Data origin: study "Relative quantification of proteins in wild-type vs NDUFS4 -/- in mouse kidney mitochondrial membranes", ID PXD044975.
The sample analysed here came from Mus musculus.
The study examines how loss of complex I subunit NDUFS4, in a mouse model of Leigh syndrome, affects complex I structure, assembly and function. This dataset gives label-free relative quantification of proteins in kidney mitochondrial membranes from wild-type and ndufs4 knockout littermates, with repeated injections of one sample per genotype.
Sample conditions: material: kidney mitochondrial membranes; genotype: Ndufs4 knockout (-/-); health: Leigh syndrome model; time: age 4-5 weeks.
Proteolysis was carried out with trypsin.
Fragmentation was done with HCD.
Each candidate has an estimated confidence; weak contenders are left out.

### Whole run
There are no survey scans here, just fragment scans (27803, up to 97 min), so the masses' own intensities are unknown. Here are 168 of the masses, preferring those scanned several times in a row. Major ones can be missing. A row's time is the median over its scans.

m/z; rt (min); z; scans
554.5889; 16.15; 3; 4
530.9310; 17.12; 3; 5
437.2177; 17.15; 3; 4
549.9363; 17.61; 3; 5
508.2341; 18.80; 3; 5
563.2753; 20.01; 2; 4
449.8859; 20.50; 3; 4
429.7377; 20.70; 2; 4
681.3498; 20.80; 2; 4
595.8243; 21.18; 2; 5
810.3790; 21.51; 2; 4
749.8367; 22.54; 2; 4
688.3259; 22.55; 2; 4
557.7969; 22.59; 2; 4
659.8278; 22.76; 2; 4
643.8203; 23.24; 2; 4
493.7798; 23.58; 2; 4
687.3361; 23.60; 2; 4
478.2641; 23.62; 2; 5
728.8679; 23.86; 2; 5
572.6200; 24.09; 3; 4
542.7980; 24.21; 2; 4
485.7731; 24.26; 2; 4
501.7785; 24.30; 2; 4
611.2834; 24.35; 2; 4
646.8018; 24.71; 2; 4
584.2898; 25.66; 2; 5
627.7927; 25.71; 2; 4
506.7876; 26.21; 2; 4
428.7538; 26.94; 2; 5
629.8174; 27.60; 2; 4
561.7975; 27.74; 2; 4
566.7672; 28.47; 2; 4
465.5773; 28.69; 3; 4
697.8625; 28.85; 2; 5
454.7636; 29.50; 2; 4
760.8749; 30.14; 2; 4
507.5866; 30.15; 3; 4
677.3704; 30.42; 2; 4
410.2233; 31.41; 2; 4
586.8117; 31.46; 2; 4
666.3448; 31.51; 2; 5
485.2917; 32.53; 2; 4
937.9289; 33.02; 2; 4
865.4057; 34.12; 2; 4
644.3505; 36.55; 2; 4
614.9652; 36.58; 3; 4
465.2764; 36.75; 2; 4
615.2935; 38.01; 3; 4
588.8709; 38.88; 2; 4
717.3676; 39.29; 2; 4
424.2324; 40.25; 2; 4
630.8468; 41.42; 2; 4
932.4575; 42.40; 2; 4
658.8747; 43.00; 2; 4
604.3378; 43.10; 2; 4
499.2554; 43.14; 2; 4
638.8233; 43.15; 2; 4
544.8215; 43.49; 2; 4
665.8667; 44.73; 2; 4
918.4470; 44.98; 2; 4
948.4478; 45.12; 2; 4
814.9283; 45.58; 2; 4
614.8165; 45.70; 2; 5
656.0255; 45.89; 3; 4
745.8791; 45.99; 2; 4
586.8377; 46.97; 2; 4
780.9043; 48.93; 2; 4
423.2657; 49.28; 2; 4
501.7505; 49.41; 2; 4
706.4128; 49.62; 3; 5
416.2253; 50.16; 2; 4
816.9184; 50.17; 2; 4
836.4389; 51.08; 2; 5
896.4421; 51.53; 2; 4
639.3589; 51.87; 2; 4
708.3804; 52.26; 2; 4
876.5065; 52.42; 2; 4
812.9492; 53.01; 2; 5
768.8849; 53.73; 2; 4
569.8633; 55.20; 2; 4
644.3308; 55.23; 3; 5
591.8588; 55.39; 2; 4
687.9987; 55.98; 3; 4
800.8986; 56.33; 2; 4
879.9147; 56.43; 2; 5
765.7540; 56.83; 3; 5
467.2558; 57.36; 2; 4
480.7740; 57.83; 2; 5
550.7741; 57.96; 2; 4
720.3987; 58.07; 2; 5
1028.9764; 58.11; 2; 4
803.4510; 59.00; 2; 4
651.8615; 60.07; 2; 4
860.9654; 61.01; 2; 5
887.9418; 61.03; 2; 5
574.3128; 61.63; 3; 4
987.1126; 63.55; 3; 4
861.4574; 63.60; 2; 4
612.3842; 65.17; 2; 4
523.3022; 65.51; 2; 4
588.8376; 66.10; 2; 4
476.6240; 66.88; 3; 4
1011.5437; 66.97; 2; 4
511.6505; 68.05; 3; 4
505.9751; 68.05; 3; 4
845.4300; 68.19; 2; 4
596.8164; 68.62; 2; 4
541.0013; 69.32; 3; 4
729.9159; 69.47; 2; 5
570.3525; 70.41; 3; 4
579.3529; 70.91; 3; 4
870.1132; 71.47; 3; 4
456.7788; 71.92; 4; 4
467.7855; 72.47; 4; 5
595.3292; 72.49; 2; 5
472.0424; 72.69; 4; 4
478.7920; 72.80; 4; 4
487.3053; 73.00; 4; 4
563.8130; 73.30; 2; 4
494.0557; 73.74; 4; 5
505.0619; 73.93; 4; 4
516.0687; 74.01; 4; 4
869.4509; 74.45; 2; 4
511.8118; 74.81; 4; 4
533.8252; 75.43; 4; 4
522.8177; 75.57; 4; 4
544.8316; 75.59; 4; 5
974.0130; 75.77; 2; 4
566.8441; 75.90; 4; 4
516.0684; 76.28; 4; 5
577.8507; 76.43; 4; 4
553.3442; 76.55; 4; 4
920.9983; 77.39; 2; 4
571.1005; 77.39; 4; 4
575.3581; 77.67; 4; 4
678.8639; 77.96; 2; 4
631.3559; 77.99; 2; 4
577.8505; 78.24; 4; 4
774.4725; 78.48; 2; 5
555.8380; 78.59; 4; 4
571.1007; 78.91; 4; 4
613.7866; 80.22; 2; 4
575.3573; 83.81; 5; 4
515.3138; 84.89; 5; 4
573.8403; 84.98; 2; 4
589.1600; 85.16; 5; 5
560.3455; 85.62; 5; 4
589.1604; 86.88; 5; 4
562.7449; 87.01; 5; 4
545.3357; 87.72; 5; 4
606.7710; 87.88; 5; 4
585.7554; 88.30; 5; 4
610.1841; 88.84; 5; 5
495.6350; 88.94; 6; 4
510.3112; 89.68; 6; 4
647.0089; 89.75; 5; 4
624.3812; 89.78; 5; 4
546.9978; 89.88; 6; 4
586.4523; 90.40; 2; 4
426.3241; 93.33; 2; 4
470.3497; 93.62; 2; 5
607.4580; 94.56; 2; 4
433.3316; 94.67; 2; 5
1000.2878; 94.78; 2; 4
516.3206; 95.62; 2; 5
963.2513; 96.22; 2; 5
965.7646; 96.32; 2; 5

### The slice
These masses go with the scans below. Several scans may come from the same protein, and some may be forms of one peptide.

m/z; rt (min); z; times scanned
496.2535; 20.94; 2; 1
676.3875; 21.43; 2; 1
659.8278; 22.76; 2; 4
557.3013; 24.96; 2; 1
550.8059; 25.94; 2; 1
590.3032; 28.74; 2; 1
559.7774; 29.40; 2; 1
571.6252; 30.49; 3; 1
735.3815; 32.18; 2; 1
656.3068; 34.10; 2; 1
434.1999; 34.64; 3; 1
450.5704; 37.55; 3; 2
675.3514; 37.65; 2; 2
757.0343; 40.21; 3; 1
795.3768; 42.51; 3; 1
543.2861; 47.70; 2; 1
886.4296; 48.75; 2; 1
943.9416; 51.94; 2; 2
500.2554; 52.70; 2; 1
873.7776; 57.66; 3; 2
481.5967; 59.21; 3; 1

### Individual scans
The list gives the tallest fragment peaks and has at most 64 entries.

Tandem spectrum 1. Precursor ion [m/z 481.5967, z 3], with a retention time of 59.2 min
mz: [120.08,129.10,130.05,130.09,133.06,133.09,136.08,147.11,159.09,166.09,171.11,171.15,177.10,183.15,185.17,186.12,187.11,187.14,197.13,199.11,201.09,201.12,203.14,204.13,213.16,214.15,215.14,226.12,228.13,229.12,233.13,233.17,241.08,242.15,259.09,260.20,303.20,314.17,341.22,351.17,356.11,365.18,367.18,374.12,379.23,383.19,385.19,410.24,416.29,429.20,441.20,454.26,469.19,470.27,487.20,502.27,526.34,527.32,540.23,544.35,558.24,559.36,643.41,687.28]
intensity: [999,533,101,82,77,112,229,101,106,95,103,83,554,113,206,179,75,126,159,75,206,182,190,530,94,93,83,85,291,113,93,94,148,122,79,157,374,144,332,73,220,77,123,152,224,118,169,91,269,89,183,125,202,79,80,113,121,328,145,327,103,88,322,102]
Best hit: EEDLAEIVQLVGK (confidence 99%)
Protein: V-type proton ATPase catalytic subunit A (Atp6v1a, P50516)
Marked peaks: y1-18 129.10, y1-17 130.09, y1 147.11, y2-18 186.12, y2-17 187.11, y2 204.13, b2-18 241.08, b2 259.09, y3 303.20, internal LAE 314.17, internal IVQ 341.22, b3-18 356.11, b3 374.12, y4 416.29, internal EDLA 429.20, b4-18 469.19, y9-17(2+) 470.27, b4 487.20, y5-17 527.32, b5-18 540.23, y5 544.35, b5 558.24, y6 643.41, b6 687.28

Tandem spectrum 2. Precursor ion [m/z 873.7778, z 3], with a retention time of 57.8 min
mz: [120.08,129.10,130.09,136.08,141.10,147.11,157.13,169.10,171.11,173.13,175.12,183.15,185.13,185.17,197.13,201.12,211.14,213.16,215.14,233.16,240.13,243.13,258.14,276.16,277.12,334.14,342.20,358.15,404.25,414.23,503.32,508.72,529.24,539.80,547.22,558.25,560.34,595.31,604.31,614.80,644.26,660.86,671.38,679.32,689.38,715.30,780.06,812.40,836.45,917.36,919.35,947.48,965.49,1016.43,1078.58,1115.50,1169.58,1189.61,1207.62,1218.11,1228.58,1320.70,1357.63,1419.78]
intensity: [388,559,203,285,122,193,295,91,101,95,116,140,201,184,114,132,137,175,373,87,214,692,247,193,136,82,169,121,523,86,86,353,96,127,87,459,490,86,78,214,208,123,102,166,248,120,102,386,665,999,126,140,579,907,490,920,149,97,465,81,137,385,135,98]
Best hit: IAPPGNYDASDVVLELEFEGVKEK (confidence 99%)
Protein: V-type proton ATPase catalytic subunit A (Atp6v1a, P50516)
Marked peaks: imm F 120.08, y1-18 129.10, y1-17 130.09, imm Y 136.08, internal AP-28 141.10, y1 147.11, a2 157.13, internal AP 169.10, b2 185.13, internal VL-28 185.17, internal VL 213.16, internal LE-28 215.14, internal LE 243.13, y2-18 258.14, y2 276.16, internal EF 277.12, internal FEG 334.14, internal VLE 342.20, y3 404.25, internal EGVK 414.23, y4 503.32, internal PPGNY 529.24, y9(2+) 539.80, internal PGNYD 547.22, y5 560.34, y10-18(2+) 595.31, y10(2+) 604.31, internal PPGNYD 644.26, y11(2+) 660.86, y6 689.38, y21(3+) 780.06, y22(3+) 812.40, y7 836.45, y8-18 947.48, y8 965.49, y9 1078.58, y21(2+) 1169.58, y10-18 1189.61, y10 1207.62, y22(2+) 1218.11, y11 1320.70, y12 1419.78

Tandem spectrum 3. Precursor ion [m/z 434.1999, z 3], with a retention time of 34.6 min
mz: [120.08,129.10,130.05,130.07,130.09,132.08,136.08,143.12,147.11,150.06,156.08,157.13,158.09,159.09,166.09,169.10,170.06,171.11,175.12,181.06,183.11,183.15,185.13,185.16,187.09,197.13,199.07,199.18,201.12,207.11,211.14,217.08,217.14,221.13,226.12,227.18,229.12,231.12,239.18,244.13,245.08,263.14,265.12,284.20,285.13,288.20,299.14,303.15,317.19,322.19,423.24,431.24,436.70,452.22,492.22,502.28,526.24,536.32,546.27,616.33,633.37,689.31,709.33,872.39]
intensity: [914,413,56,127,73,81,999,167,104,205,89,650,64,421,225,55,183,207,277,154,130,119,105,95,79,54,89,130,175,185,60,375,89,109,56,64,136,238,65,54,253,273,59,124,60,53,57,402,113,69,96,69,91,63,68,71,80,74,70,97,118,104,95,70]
Best hit: ALDEYYDKHF (confidence 95%)
Protein: V-type proton ATPase catalytic subunit A (Atp6v1a, P50516)
Marked peaks: imm F 120.08, imm Y 136.08, a2 157.13, y1 166.09, b2 185.13, y2-18 285.13, y2 303.15, y3 431.24, y6(2+) 436.70, y7-18(2+) 492.22, y4 546.27, y5 709.33, y6 872.39

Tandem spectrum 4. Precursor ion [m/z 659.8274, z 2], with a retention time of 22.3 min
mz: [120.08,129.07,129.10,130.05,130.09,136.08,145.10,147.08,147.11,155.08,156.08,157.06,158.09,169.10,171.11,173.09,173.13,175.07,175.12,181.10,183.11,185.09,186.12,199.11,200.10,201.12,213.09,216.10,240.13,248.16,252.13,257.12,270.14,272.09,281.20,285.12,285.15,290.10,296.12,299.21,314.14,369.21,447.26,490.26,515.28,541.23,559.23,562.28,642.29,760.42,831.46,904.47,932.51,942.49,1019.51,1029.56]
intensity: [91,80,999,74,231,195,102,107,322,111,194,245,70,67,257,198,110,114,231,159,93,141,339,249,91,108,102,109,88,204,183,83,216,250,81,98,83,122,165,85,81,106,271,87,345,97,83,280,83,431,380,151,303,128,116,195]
Best hit: SSDPTAVVDAQTK (confidence 99%)
Protein: Choline dehydrogenase, mitochondrial (Chdh, Q8BJ64)
Marked peaks: y1-18 129.10, y1-17 130.09, a2 147.08, y1 147.11, b2-18 157.06, b2 175.07, y2 248.16, internal PTA-18 252.13, internal PTA 270.14, b3-18 272.09, b3 290.10, internal DPT-18 296.12, internal DPT 314.14, internal PTAV 369.21, y10(2+) 515.28, b6-18 541.23, b6 559.23, y5 562.28, y7 760.42, y8 831.46, y9 932.51, y10 1029.56

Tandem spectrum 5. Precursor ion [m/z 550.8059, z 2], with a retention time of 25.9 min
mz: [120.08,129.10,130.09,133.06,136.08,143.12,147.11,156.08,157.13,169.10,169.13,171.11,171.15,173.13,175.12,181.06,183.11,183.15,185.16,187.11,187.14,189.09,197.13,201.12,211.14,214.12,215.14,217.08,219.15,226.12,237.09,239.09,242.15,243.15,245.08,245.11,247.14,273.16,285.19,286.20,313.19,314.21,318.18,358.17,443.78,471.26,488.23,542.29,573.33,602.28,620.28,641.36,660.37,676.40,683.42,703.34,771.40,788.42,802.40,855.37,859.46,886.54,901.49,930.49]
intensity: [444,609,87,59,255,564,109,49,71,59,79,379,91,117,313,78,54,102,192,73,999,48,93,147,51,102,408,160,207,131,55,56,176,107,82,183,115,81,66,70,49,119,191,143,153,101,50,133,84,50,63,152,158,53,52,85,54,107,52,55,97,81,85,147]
Best hit: AVAAQSGILDR (confidence 99%)
Protein: Sulfide:quinone oxidoreductase, mitochondrial (Sqor, Q9R112)
Marked peaks: a2 143.12, b2 171.11, y1 175.12, b3 242.15, a4 285.19, b4 313.19, internal AAQS 358.17, parent-17(2+) 542.29, y5 573.33, y6 660.37, y7-17 771.40, y7 788.42, y8 859.46

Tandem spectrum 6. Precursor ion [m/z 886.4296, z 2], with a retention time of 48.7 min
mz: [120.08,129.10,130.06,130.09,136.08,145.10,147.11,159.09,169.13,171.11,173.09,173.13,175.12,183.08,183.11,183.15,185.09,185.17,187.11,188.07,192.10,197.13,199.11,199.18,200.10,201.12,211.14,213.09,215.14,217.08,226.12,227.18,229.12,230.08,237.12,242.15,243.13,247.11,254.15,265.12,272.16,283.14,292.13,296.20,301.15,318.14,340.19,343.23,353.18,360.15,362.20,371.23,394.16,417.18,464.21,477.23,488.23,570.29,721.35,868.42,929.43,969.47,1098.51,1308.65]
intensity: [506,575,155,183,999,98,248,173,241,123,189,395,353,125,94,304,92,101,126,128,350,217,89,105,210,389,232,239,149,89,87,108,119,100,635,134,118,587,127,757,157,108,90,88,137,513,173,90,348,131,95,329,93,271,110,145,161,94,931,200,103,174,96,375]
Best hit: YTAQPLETFPFDQSK (confidence 99%)
Protein: Sulfide:quinone oxidoreductase, mitochondrial (Sqor, Q9R112)
Marked peaks: imm F 120.08, y1-18 129.10, y1-17 130.09, imm Y 136.08, internal TA-28 145.10, y1 147.11, internal TA 173.09, internal PL-28 183.15, internal AQ 200.10, internal PL 211.14, internal LE-28 215.14, internal QP 226.12, a2 237.12, internal LE 243.13, b2-18 247.11, b2 265.12, internal TAQ-18 283.14, internal TAQ 301.15, b3-18 318.14, internal PLE 340.19, internal PFD 360.15, y3 362.20, b4 464.21, y4 477.23, y6 721.35, y7 868.42, y8 969.47, y9 1098.51, y11 1308.65

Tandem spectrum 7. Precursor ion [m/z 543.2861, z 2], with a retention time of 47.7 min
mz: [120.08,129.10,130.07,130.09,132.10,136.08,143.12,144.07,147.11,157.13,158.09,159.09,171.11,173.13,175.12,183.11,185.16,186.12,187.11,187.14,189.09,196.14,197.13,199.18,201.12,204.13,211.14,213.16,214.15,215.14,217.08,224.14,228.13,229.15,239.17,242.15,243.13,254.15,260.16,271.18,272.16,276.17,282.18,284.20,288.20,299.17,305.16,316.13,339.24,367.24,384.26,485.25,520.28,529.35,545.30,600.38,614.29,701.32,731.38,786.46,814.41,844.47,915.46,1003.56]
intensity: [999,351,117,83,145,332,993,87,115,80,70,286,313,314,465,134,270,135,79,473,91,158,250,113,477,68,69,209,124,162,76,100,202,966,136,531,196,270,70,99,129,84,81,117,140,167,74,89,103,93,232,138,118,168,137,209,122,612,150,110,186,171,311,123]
Best hit: GITLSEYFR (confidence 99%)
Protein: V-type proton ATPase catalytic subunit A (Atp6v1a, P50516)
Marked peaks: imm F 120.08, imm Y 136.08, a2 143.12, y1-17 158.09, b2 171.11, y1 175.12, b3-18 254.15, b3 272.16, y2-17 305.16, b4-18 367.24, y3 485.25, y4 614.29, y5 701.32, y6 814.41, y7 915.46

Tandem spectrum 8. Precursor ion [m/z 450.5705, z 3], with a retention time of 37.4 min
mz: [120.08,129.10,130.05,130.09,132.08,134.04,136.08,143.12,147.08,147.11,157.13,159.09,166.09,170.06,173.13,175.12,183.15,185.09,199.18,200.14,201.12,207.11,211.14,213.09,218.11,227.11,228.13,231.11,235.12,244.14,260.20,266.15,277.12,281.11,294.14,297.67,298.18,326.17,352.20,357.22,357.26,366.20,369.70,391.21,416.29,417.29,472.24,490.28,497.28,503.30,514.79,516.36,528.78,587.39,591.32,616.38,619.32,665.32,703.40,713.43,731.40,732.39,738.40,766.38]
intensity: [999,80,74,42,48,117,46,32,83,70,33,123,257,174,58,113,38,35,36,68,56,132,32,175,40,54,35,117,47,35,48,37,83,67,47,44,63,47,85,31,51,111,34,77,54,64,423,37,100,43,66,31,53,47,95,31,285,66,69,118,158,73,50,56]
Best hit: SRPGVPHPDIQF (confidence 99%)
Protein: Choline dehydrogenase, mitochondrial (Chdh, Q8BJ64)
Marked peaks: imm F 120.08, y1 166.09, internal PD-28 185.09, internal PD 213.09, b2-17 227.11, internal PH 235.12, b2 244.14, y2-17 277.12, y2 294.14, b6(2+) 297.67, internal PDI 326.17, b7(2+) 366.20, internal GVPH 391.21, b9(2+) 472.24, b5 497.28, b10(2+) 528.78, y5 619.32, a7 703.40, b7 731.40

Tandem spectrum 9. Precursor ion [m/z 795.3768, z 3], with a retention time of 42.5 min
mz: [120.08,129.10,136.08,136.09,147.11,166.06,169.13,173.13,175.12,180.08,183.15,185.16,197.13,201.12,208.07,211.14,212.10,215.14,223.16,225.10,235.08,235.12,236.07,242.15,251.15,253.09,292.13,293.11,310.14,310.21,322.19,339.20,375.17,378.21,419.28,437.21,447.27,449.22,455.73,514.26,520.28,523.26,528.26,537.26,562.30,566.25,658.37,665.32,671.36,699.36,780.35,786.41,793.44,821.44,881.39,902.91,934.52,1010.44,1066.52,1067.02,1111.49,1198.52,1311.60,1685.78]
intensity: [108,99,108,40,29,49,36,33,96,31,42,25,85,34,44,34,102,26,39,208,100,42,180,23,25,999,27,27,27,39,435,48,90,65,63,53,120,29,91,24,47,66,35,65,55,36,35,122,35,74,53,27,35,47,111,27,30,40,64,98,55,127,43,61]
Best hit: DHPVIHPNYLSTETDVEDFR (confidence 99%)
Protein: Choline dehydrogenase, mitochondrial (Chdh, Q8BJ64)
Marked peaks: imm F 120.08, imm Y 136.08, internal PV-28 169.13, internal LS-28 173.13, y1 175.12, internal PV 197.13, internal LS 201.12, internal PN 212.10, internal IH-28 223.16, a2 225.10, b2-18 235.08, internal HP 235.12, internal IH 251.15, b2 253.09, internal PVI 310.21, y2 322.19, internal PNY 375.17, y3 437.21, internal HPVI 447.27, b4 449.22, b8(2+) 455.73, b9-18(2+) 528.26, b9(2+) 537.26, b5 562.30, y4 566.25, y5 665.32, a6 671.36, b6 699.36, y6 780.35, y7 881.39, y15-18(2+) 902.91, y8 1010.44, y18(2+) 1066.52, y18(2+) M+1 1067.02, y9 1111.49, y10 1198.52, y11 1311.60, y14 1685.78

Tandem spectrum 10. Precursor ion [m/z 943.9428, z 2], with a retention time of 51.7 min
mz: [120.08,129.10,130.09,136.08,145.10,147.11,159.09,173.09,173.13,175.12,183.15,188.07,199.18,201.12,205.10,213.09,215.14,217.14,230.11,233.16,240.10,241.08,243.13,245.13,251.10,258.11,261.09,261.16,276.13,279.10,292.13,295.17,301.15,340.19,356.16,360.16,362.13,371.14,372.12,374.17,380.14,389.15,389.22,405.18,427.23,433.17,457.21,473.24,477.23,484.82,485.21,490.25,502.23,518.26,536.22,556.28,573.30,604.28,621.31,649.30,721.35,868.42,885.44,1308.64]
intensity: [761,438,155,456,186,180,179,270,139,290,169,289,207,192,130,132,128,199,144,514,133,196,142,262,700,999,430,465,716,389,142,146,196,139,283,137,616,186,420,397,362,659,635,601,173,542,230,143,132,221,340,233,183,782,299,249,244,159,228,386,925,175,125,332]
Against scan 6, the neutral mass is about 115.03 Da heavier. The peaks in common include scan 6's y1, y4, y6, y7 and y11. Moved by the same mass: that scan's b2 to 380.14 (b3 here).
Best hit: DYTAQPLETFPFDQSK (confidence 90%)
Protein: Sulfide:quinone oxidoreductase, mitochondrial (Sqor, Q9R112)
Marked peaks: imm F 120.08, y1-18 129.10, y1-17 130.09, imm Y 136.08, y1 147.11, a2 251.10, b2-18 261.09, b2 279.10, internal TAQ 301.15, internal PLE 340.19, internal PFD 360.16, b3-18 362.13, b3 380.14, b4-18 433.17, y4 477.23, y6 721.35, y7 868.42, y11 1308.64

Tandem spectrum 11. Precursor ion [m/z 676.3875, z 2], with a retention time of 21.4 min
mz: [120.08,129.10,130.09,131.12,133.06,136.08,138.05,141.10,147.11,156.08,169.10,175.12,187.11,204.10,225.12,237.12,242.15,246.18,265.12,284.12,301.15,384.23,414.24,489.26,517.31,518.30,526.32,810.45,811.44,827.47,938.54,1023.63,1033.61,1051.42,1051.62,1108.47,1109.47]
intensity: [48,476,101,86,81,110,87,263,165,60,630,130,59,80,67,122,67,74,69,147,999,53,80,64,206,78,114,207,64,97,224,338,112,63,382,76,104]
Best hit: QVRPVTEKLPAN (confidence 99%)
Protein: V-type proton ATPase catalytic subunit A (Atp6v1a, P50516)
Marked peaks: y1 133.06, internal PA-28 141.10, internal PA 169.10, y2 204.10, y3-17 284.12, y3 301.15, b3 384.23, y4 414.24, b9-18(2+) 517.31, b9(2+) 526.32, b7 810.45, b8 938.54, a9 1023.63, b9-18 1033.61, b9 1051.62

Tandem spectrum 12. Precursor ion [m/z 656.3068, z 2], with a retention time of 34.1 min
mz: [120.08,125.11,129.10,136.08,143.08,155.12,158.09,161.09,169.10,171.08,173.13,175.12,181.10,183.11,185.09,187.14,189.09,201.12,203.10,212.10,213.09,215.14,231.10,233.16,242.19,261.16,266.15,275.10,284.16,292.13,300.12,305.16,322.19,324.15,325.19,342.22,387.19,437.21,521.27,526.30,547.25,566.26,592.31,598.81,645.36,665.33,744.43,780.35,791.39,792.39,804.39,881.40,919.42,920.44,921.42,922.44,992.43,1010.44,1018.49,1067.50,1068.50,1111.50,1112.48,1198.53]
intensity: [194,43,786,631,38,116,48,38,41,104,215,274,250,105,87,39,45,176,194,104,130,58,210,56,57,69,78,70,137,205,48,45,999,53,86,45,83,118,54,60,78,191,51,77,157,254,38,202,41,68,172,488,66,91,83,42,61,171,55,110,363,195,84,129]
Against scan 9, this peptide measures about 1072.51 Da lighter. The peaks in common include scan 9's y3, y4, y5, y6, y7, y8, y9 and y10.
Best hit: LSTETDVEDFR (confidence 99%)
Protein: Choline dehydrogenase, mitochondrial (Chdh, Q8BJ64)
Marked peaks: imm F 120.08, y1-17 158.09, internal ST-28 161.09, internal ST-18 171.08, a2 173.13, y1 175.12, b2-18 183.11, internal ST 189.09, b2 201.12, internal TE-28 203.10, internal TE-18 213.09, internal TE 231.10, b3-18 284.16, y2-17 305.16, y2 322.19, y3 437.21, y9-18(2+) 547.25, y4 566.26, y5 665.33, y6 780.35, y7 881.40, y8-18 992.43, y8 1010.44, y9 1111.50, y10 1198.53

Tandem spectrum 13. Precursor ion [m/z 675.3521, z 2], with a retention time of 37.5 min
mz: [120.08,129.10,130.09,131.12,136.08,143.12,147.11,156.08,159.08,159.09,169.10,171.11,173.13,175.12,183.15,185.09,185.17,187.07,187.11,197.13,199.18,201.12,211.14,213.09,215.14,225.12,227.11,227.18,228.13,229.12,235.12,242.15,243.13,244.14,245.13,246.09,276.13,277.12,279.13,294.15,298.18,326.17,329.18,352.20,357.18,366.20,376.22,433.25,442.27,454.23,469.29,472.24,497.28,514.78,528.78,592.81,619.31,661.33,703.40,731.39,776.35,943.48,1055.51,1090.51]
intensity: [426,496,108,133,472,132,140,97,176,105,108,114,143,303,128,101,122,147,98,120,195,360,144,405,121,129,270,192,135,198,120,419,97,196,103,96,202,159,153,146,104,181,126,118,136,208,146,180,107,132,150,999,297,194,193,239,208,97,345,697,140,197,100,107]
The same neutral mass as scan 8, at another charge and at about the same time. The peaks in common include that scan's b2, b5, b7, b7(2+), b9(2+), b10(2+), y2 and y5.
Best hit: SRPGVPHPDIQF (confidence 99%)
Protein: Choline dehydrogenase, mitochondrial (Chdh, Q8BJ64)
Marked peaks: imm F 120.08, b2-17 227.11, b2 244.14, y2-18 276.13, y2-17 277.12, y2 294.15, internal PDI 326.17, internal DIQ 357.18, b7(2+) 366.20, internal PDIQ 454.23, a5 469.29, b9(2+) 472.24, b5 497.28, b10(2+) 528.78, b11(2+) 592.81, y5 619.31, a7 703.40, b7 731.39, b9 943.48

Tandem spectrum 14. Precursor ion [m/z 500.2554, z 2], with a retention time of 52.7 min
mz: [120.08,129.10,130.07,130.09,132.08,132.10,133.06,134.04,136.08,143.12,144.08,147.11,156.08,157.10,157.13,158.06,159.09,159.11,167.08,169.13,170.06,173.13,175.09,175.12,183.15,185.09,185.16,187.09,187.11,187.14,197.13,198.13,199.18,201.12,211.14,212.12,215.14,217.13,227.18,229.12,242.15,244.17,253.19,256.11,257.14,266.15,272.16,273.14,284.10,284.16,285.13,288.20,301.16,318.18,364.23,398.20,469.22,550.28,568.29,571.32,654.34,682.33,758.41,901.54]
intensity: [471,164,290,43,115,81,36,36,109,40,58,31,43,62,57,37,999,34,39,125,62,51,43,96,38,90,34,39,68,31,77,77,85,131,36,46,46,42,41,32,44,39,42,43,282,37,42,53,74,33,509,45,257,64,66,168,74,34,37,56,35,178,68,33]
Best hit: HFPSVNWL (confidence 98%)
Protein: V-type proton ATPase catalytic subunit A (Atp6v1a, P50516)
Marked peaks: imm F 120.08, y1 132.10, internal PS-28 157.10, imm W 159.09, internal SV-28 159.11, internal PS-18 167.08, internal PS 185.09, internal SV 187.11, a2 257.14, internal PSV-18 266.15, internal PSV 284.16, b2 285.13, y2 318.18, internal PSVN 398.20, b4 469.22, b5-18 550.28, b5 568.29, a6 654.34, b6 682.33

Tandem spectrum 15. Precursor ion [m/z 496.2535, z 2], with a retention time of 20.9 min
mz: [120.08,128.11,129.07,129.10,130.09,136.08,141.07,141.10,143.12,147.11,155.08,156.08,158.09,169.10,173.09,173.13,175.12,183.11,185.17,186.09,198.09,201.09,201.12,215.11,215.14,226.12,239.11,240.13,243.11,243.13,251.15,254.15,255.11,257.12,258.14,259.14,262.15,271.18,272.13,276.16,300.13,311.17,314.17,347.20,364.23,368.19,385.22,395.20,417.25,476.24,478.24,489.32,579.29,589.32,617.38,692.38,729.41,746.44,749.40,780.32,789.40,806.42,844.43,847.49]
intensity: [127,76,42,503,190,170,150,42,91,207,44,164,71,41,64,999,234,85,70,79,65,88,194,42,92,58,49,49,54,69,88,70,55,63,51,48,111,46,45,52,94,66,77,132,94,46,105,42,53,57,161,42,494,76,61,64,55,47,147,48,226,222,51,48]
Best hit: GGAGGITMATR (confidence 99%)
Protein: Sulfide:quinone oxidoreductase, mitochondrial (Sqor, Q9R112)
Marked peaks: a3 158.09, y1 175.12, b3 186.09, a4 215.11, b4 243.11, y2-17 259.14, a5 272.13, b5 300.13, b6-18 395.20, y4 478.24, y5 579.29, y6 692.38, y7 749.40, y8-17 789.40, y8 806.42

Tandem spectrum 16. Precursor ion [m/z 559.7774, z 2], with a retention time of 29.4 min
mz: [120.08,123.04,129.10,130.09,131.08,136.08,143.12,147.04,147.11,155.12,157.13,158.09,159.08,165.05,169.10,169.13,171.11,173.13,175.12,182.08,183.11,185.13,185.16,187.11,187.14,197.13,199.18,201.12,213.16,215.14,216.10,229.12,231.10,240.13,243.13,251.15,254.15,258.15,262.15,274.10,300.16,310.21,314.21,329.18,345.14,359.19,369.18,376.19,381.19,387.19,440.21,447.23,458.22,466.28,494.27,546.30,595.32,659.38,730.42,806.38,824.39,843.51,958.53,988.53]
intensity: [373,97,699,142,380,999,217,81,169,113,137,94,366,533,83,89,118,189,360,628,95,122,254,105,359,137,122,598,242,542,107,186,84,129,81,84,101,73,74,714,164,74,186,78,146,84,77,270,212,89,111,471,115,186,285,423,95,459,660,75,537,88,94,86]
Best hit: VGSHITGGDIY (confidence 99%)
Protein: V-type proton ATPase catalytic subunit A (Atp6v1a, P50516)
Marked peaks: a2 129.10, imm Y 136.08, y1 182.08, internal TGG 216.10, internal ITGG 329.18, b4 381.19, a5 466.28, b5 494.27, b6 595.32, b9-18 806.38, b9 824.39

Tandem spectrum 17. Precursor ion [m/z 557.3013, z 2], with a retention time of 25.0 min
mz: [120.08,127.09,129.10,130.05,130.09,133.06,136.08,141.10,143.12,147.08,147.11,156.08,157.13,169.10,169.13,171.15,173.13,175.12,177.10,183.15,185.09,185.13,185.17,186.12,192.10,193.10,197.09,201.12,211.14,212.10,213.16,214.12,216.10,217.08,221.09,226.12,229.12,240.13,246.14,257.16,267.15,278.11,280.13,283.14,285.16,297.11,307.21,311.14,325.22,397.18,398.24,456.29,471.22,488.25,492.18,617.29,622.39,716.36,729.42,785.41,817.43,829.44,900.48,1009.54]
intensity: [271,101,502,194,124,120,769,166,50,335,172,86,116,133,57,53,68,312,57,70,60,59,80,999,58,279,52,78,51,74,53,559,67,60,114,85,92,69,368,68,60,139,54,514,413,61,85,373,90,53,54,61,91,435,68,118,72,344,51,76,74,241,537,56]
Best hit: NVAIVEPSER (confidence 99%)
Protein: Sulfide:quinone oxidoreductase, mitochondrial (Sqor, Q9R112)
Marked peaks: y1 175.12, a2 186.12, b2-17 197.09, b2 214.12, a3 257.16, b3-18 267.15, b3 285.16, b4 398.24, y4-17 471.22, y4 488.25, y5 617.29, y6 716.36, y7 829.44, y8 900.48

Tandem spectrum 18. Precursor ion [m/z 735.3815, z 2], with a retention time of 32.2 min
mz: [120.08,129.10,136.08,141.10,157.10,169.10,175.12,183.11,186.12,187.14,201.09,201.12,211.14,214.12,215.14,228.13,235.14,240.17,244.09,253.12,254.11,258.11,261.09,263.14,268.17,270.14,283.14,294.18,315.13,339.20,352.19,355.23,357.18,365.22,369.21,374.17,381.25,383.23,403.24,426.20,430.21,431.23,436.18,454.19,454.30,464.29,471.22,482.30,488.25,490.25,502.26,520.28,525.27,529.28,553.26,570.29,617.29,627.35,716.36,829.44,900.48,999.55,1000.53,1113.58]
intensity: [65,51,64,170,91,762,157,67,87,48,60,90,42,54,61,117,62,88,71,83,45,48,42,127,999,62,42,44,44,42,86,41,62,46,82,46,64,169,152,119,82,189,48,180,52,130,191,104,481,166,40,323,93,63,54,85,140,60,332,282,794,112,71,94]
Against scan 17, this peptide measures about 356.16 Da heavier. The peaks in common include scan 17's y1, y4, y5, y6, y7 and y8. Moved by the same mass: that scan's b2 to 570.29 (b6 here).
Best hit: VGAENVAIVEPSER (confidence 99%)
Protein: Sulfide:quinone oxidoreductase, mitochondrial (Sqor, Q9R112)
Marked peaks: a2 129.10, b2 157.10, y1 175.12, b3 228.13, internal GAE 258.11, internal AEN 315.13, b4 357.18, b5-17 454.19, b5 471.22, y4 488.25, b6-17 553.26, b6 570.29, y5 617.29, y6 716.36, y7 829.44, y8 900.48, y9 999.55, y10 1113.58

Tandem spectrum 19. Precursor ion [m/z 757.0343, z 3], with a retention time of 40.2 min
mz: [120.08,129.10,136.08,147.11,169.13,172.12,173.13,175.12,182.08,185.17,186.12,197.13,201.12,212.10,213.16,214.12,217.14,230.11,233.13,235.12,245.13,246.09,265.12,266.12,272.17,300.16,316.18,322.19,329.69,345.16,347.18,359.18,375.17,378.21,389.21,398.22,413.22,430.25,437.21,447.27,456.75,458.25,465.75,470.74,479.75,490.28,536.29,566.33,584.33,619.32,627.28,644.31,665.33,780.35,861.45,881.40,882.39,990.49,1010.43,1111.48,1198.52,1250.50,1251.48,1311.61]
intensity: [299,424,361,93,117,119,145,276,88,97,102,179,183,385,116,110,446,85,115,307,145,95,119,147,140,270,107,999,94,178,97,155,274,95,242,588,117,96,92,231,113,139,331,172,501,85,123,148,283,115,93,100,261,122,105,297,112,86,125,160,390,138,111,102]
Against scan 9, the neutral mass is about 115.03 Da lighter. Shared peaks include scan 9's y3, y5, y6, y7, y8, y9, y10 and y11. Moved by the same mass, divided by the ion's charge: scan 9's b5 to 447.27 (b4 here), b6 to 584.33 (b5 here), b8(2+) to 398.22 (b7(2+) here), b9(2+) to 479.75 (b8(2+) here).
Best hit: HPVIHPNYLSTETDVEDFR (confidence 99%)
Protein: Choline dehydrogenase, mitochondrial (Chdh, Q8BJ64)
Marked peaks: imm F 120.08, imm Y 136.08, internal PV-28 169.13, internal LS-28 173.13, y1 175.12, internal VI-28 185.17, internal PV 197.13, internal LS 201.12, internal PN 212.10, internal VI 213.16, b2 235.12, b3-18 316.18, y2 322.19, internal PNY 375.17, b7-18(2+) 389.21, b7(2+) 398.22, y3 437.21, b4 447.27, b8-18(2+) 470.74, b8(2+) 479.75, b9(2+) 536.29, b5 584.33, y5 665.33, y6 780.35, y7 881.40, y8 1010.43, y9 1111.48, y10 1198.52, y11 1311.61

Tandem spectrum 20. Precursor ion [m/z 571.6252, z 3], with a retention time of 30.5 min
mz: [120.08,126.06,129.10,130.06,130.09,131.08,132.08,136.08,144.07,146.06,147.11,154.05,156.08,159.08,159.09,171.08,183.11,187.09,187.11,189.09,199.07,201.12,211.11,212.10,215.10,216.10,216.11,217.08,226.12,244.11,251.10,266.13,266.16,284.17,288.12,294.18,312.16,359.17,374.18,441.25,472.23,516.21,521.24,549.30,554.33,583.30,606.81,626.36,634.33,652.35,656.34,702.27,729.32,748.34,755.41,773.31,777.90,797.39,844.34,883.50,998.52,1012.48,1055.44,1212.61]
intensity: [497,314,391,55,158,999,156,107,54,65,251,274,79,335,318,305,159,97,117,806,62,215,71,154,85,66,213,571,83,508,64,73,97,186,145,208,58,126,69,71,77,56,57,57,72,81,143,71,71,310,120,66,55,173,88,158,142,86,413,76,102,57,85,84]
Best hit: SAGWVDVDKETLQHK (confidence 99%)
Protein: Sulfide:quinone oxidoreductase, mitochondrial (Sqor, Q9R112)
Marked peaks: y1-18 129.10, y1-17 130.09, a2 131.08, y1 147.11, b2 159.08, imm W 159.09, b3 216.10, y2-18 266.16, y2 284.17, y9(2+) 549.30, y10(2+) 606.81, y5 626.36, y11(2+) 656.34, y6 755.41, y13(2+) 777.90, y7 883.50, y8 998.52, y10 1212.61

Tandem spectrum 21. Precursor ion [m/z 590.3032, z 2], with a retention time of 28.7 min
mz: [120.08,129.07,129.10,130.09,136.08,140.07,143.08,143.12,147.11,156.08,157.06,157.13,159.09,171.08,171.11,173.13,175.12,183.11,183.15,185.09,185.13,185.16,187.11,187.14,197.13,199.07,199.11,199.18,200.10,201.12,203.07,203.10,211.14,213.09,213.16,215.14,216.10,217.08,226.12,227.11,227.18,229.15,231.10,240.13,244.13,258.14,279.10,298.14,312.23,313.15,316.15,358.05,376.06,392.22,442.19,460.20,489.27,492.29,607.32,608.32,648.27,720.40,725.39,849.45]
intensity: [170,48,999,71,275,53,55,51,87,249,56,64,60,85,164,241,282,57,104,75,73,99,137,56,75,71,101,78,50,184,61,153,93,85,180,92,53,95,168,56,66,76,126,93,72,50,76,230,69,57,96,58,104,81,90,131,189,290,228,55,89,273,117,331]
Best hit: SDKEIDAFVR (confidence 99%)
Protein: Choline dehydrogenase, mitochondrial (Chdh, Q8BJ64)
Marked peaks: imm F 120.08, y1 175.12, b2 203.07, b3-18 313.15, b4-18 442.19, b4 460.20, y8(2+) 489.27, y4 492.29, y5 607.32, y6 720.40, y7 849.45

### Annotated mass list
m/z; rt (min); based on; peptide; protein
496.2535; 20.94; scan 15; GGAGGITMATR; Sqor
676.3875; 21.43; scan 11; QVRPVTEKLPAN; Atp6v1a
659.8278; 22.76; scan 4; SSDPTAVVDAQTK; Chdh
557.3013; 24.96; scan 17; NVAIVEPSER; Sqor
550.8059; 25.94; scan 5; AVAAQSGILDR; Sqor
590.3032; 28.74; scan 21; SDKEIDAFVR; Chdh
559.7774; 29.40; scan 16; VGSHITGGDIY; Atp6v1a
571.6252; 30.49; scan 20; SAGWVDVDKETLQHK; Sqor
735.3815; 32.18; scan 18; VGAENVAIVEPSER; Sqor
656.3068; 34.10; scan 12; LSTETDVEDFR; Chdh
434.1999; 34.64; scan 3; ALDEYYDKHF; Atp6v1a
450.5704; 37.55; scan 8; SRPGVPHPDIQF; Chdh
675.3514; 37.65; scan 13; SRPGVPHPDIQF; Chdh
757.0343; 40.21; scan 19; HPVIHPNYLSTETDVEDFR; Chdh
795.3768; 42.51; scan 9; DHPVIHPNYLSTETDVEDFR; Chdh
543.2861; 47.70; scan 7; GITLSEYFR; Atp6v1a
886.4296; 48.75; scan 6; YTAQPLETFPFDQSK; Sqor
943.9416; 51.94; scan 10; DYTAQPLETFPFDQSK; Sqor
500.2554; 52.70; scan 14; HFPSVNWL; Atp6v1a
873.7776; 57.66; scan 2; IAPPGNYDASDVVLELEFEGVKEK; Atp6v1a
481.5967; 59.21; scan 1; EEDLAEIVQLVGK; Atp6v1a

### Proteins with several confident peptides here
- Scans 1, 2, 3, 7, 11, 14 and 16: 7 peptides of V-type proton ATPase catalytic subunit A (Atp6v1a, P50516). These scans cover residues 143-153, 179-202, 213-224, 330-338, 444-451, 460-469 and 486-498 of its 617 residues.
- Scans 4, 8, 9, 12, 13, 19 and 21: 6 peptides of Choline dehydrogenase, mitochondrial (Chdh, Q8BJ64). These scans cover residues 391-402, 446-465, 496-505 and 523-535 of its 596 residues.
- Scans 5, 6, 10, 15, 17, 18 and 20: 7 peptides of Sulfide:quinone oxidoreductase, mitochondrial (Sqor, Q9R112). These scans cover residues 51-61, 66-79, 312-326, 348-358 and 394-409 of its 450 residues.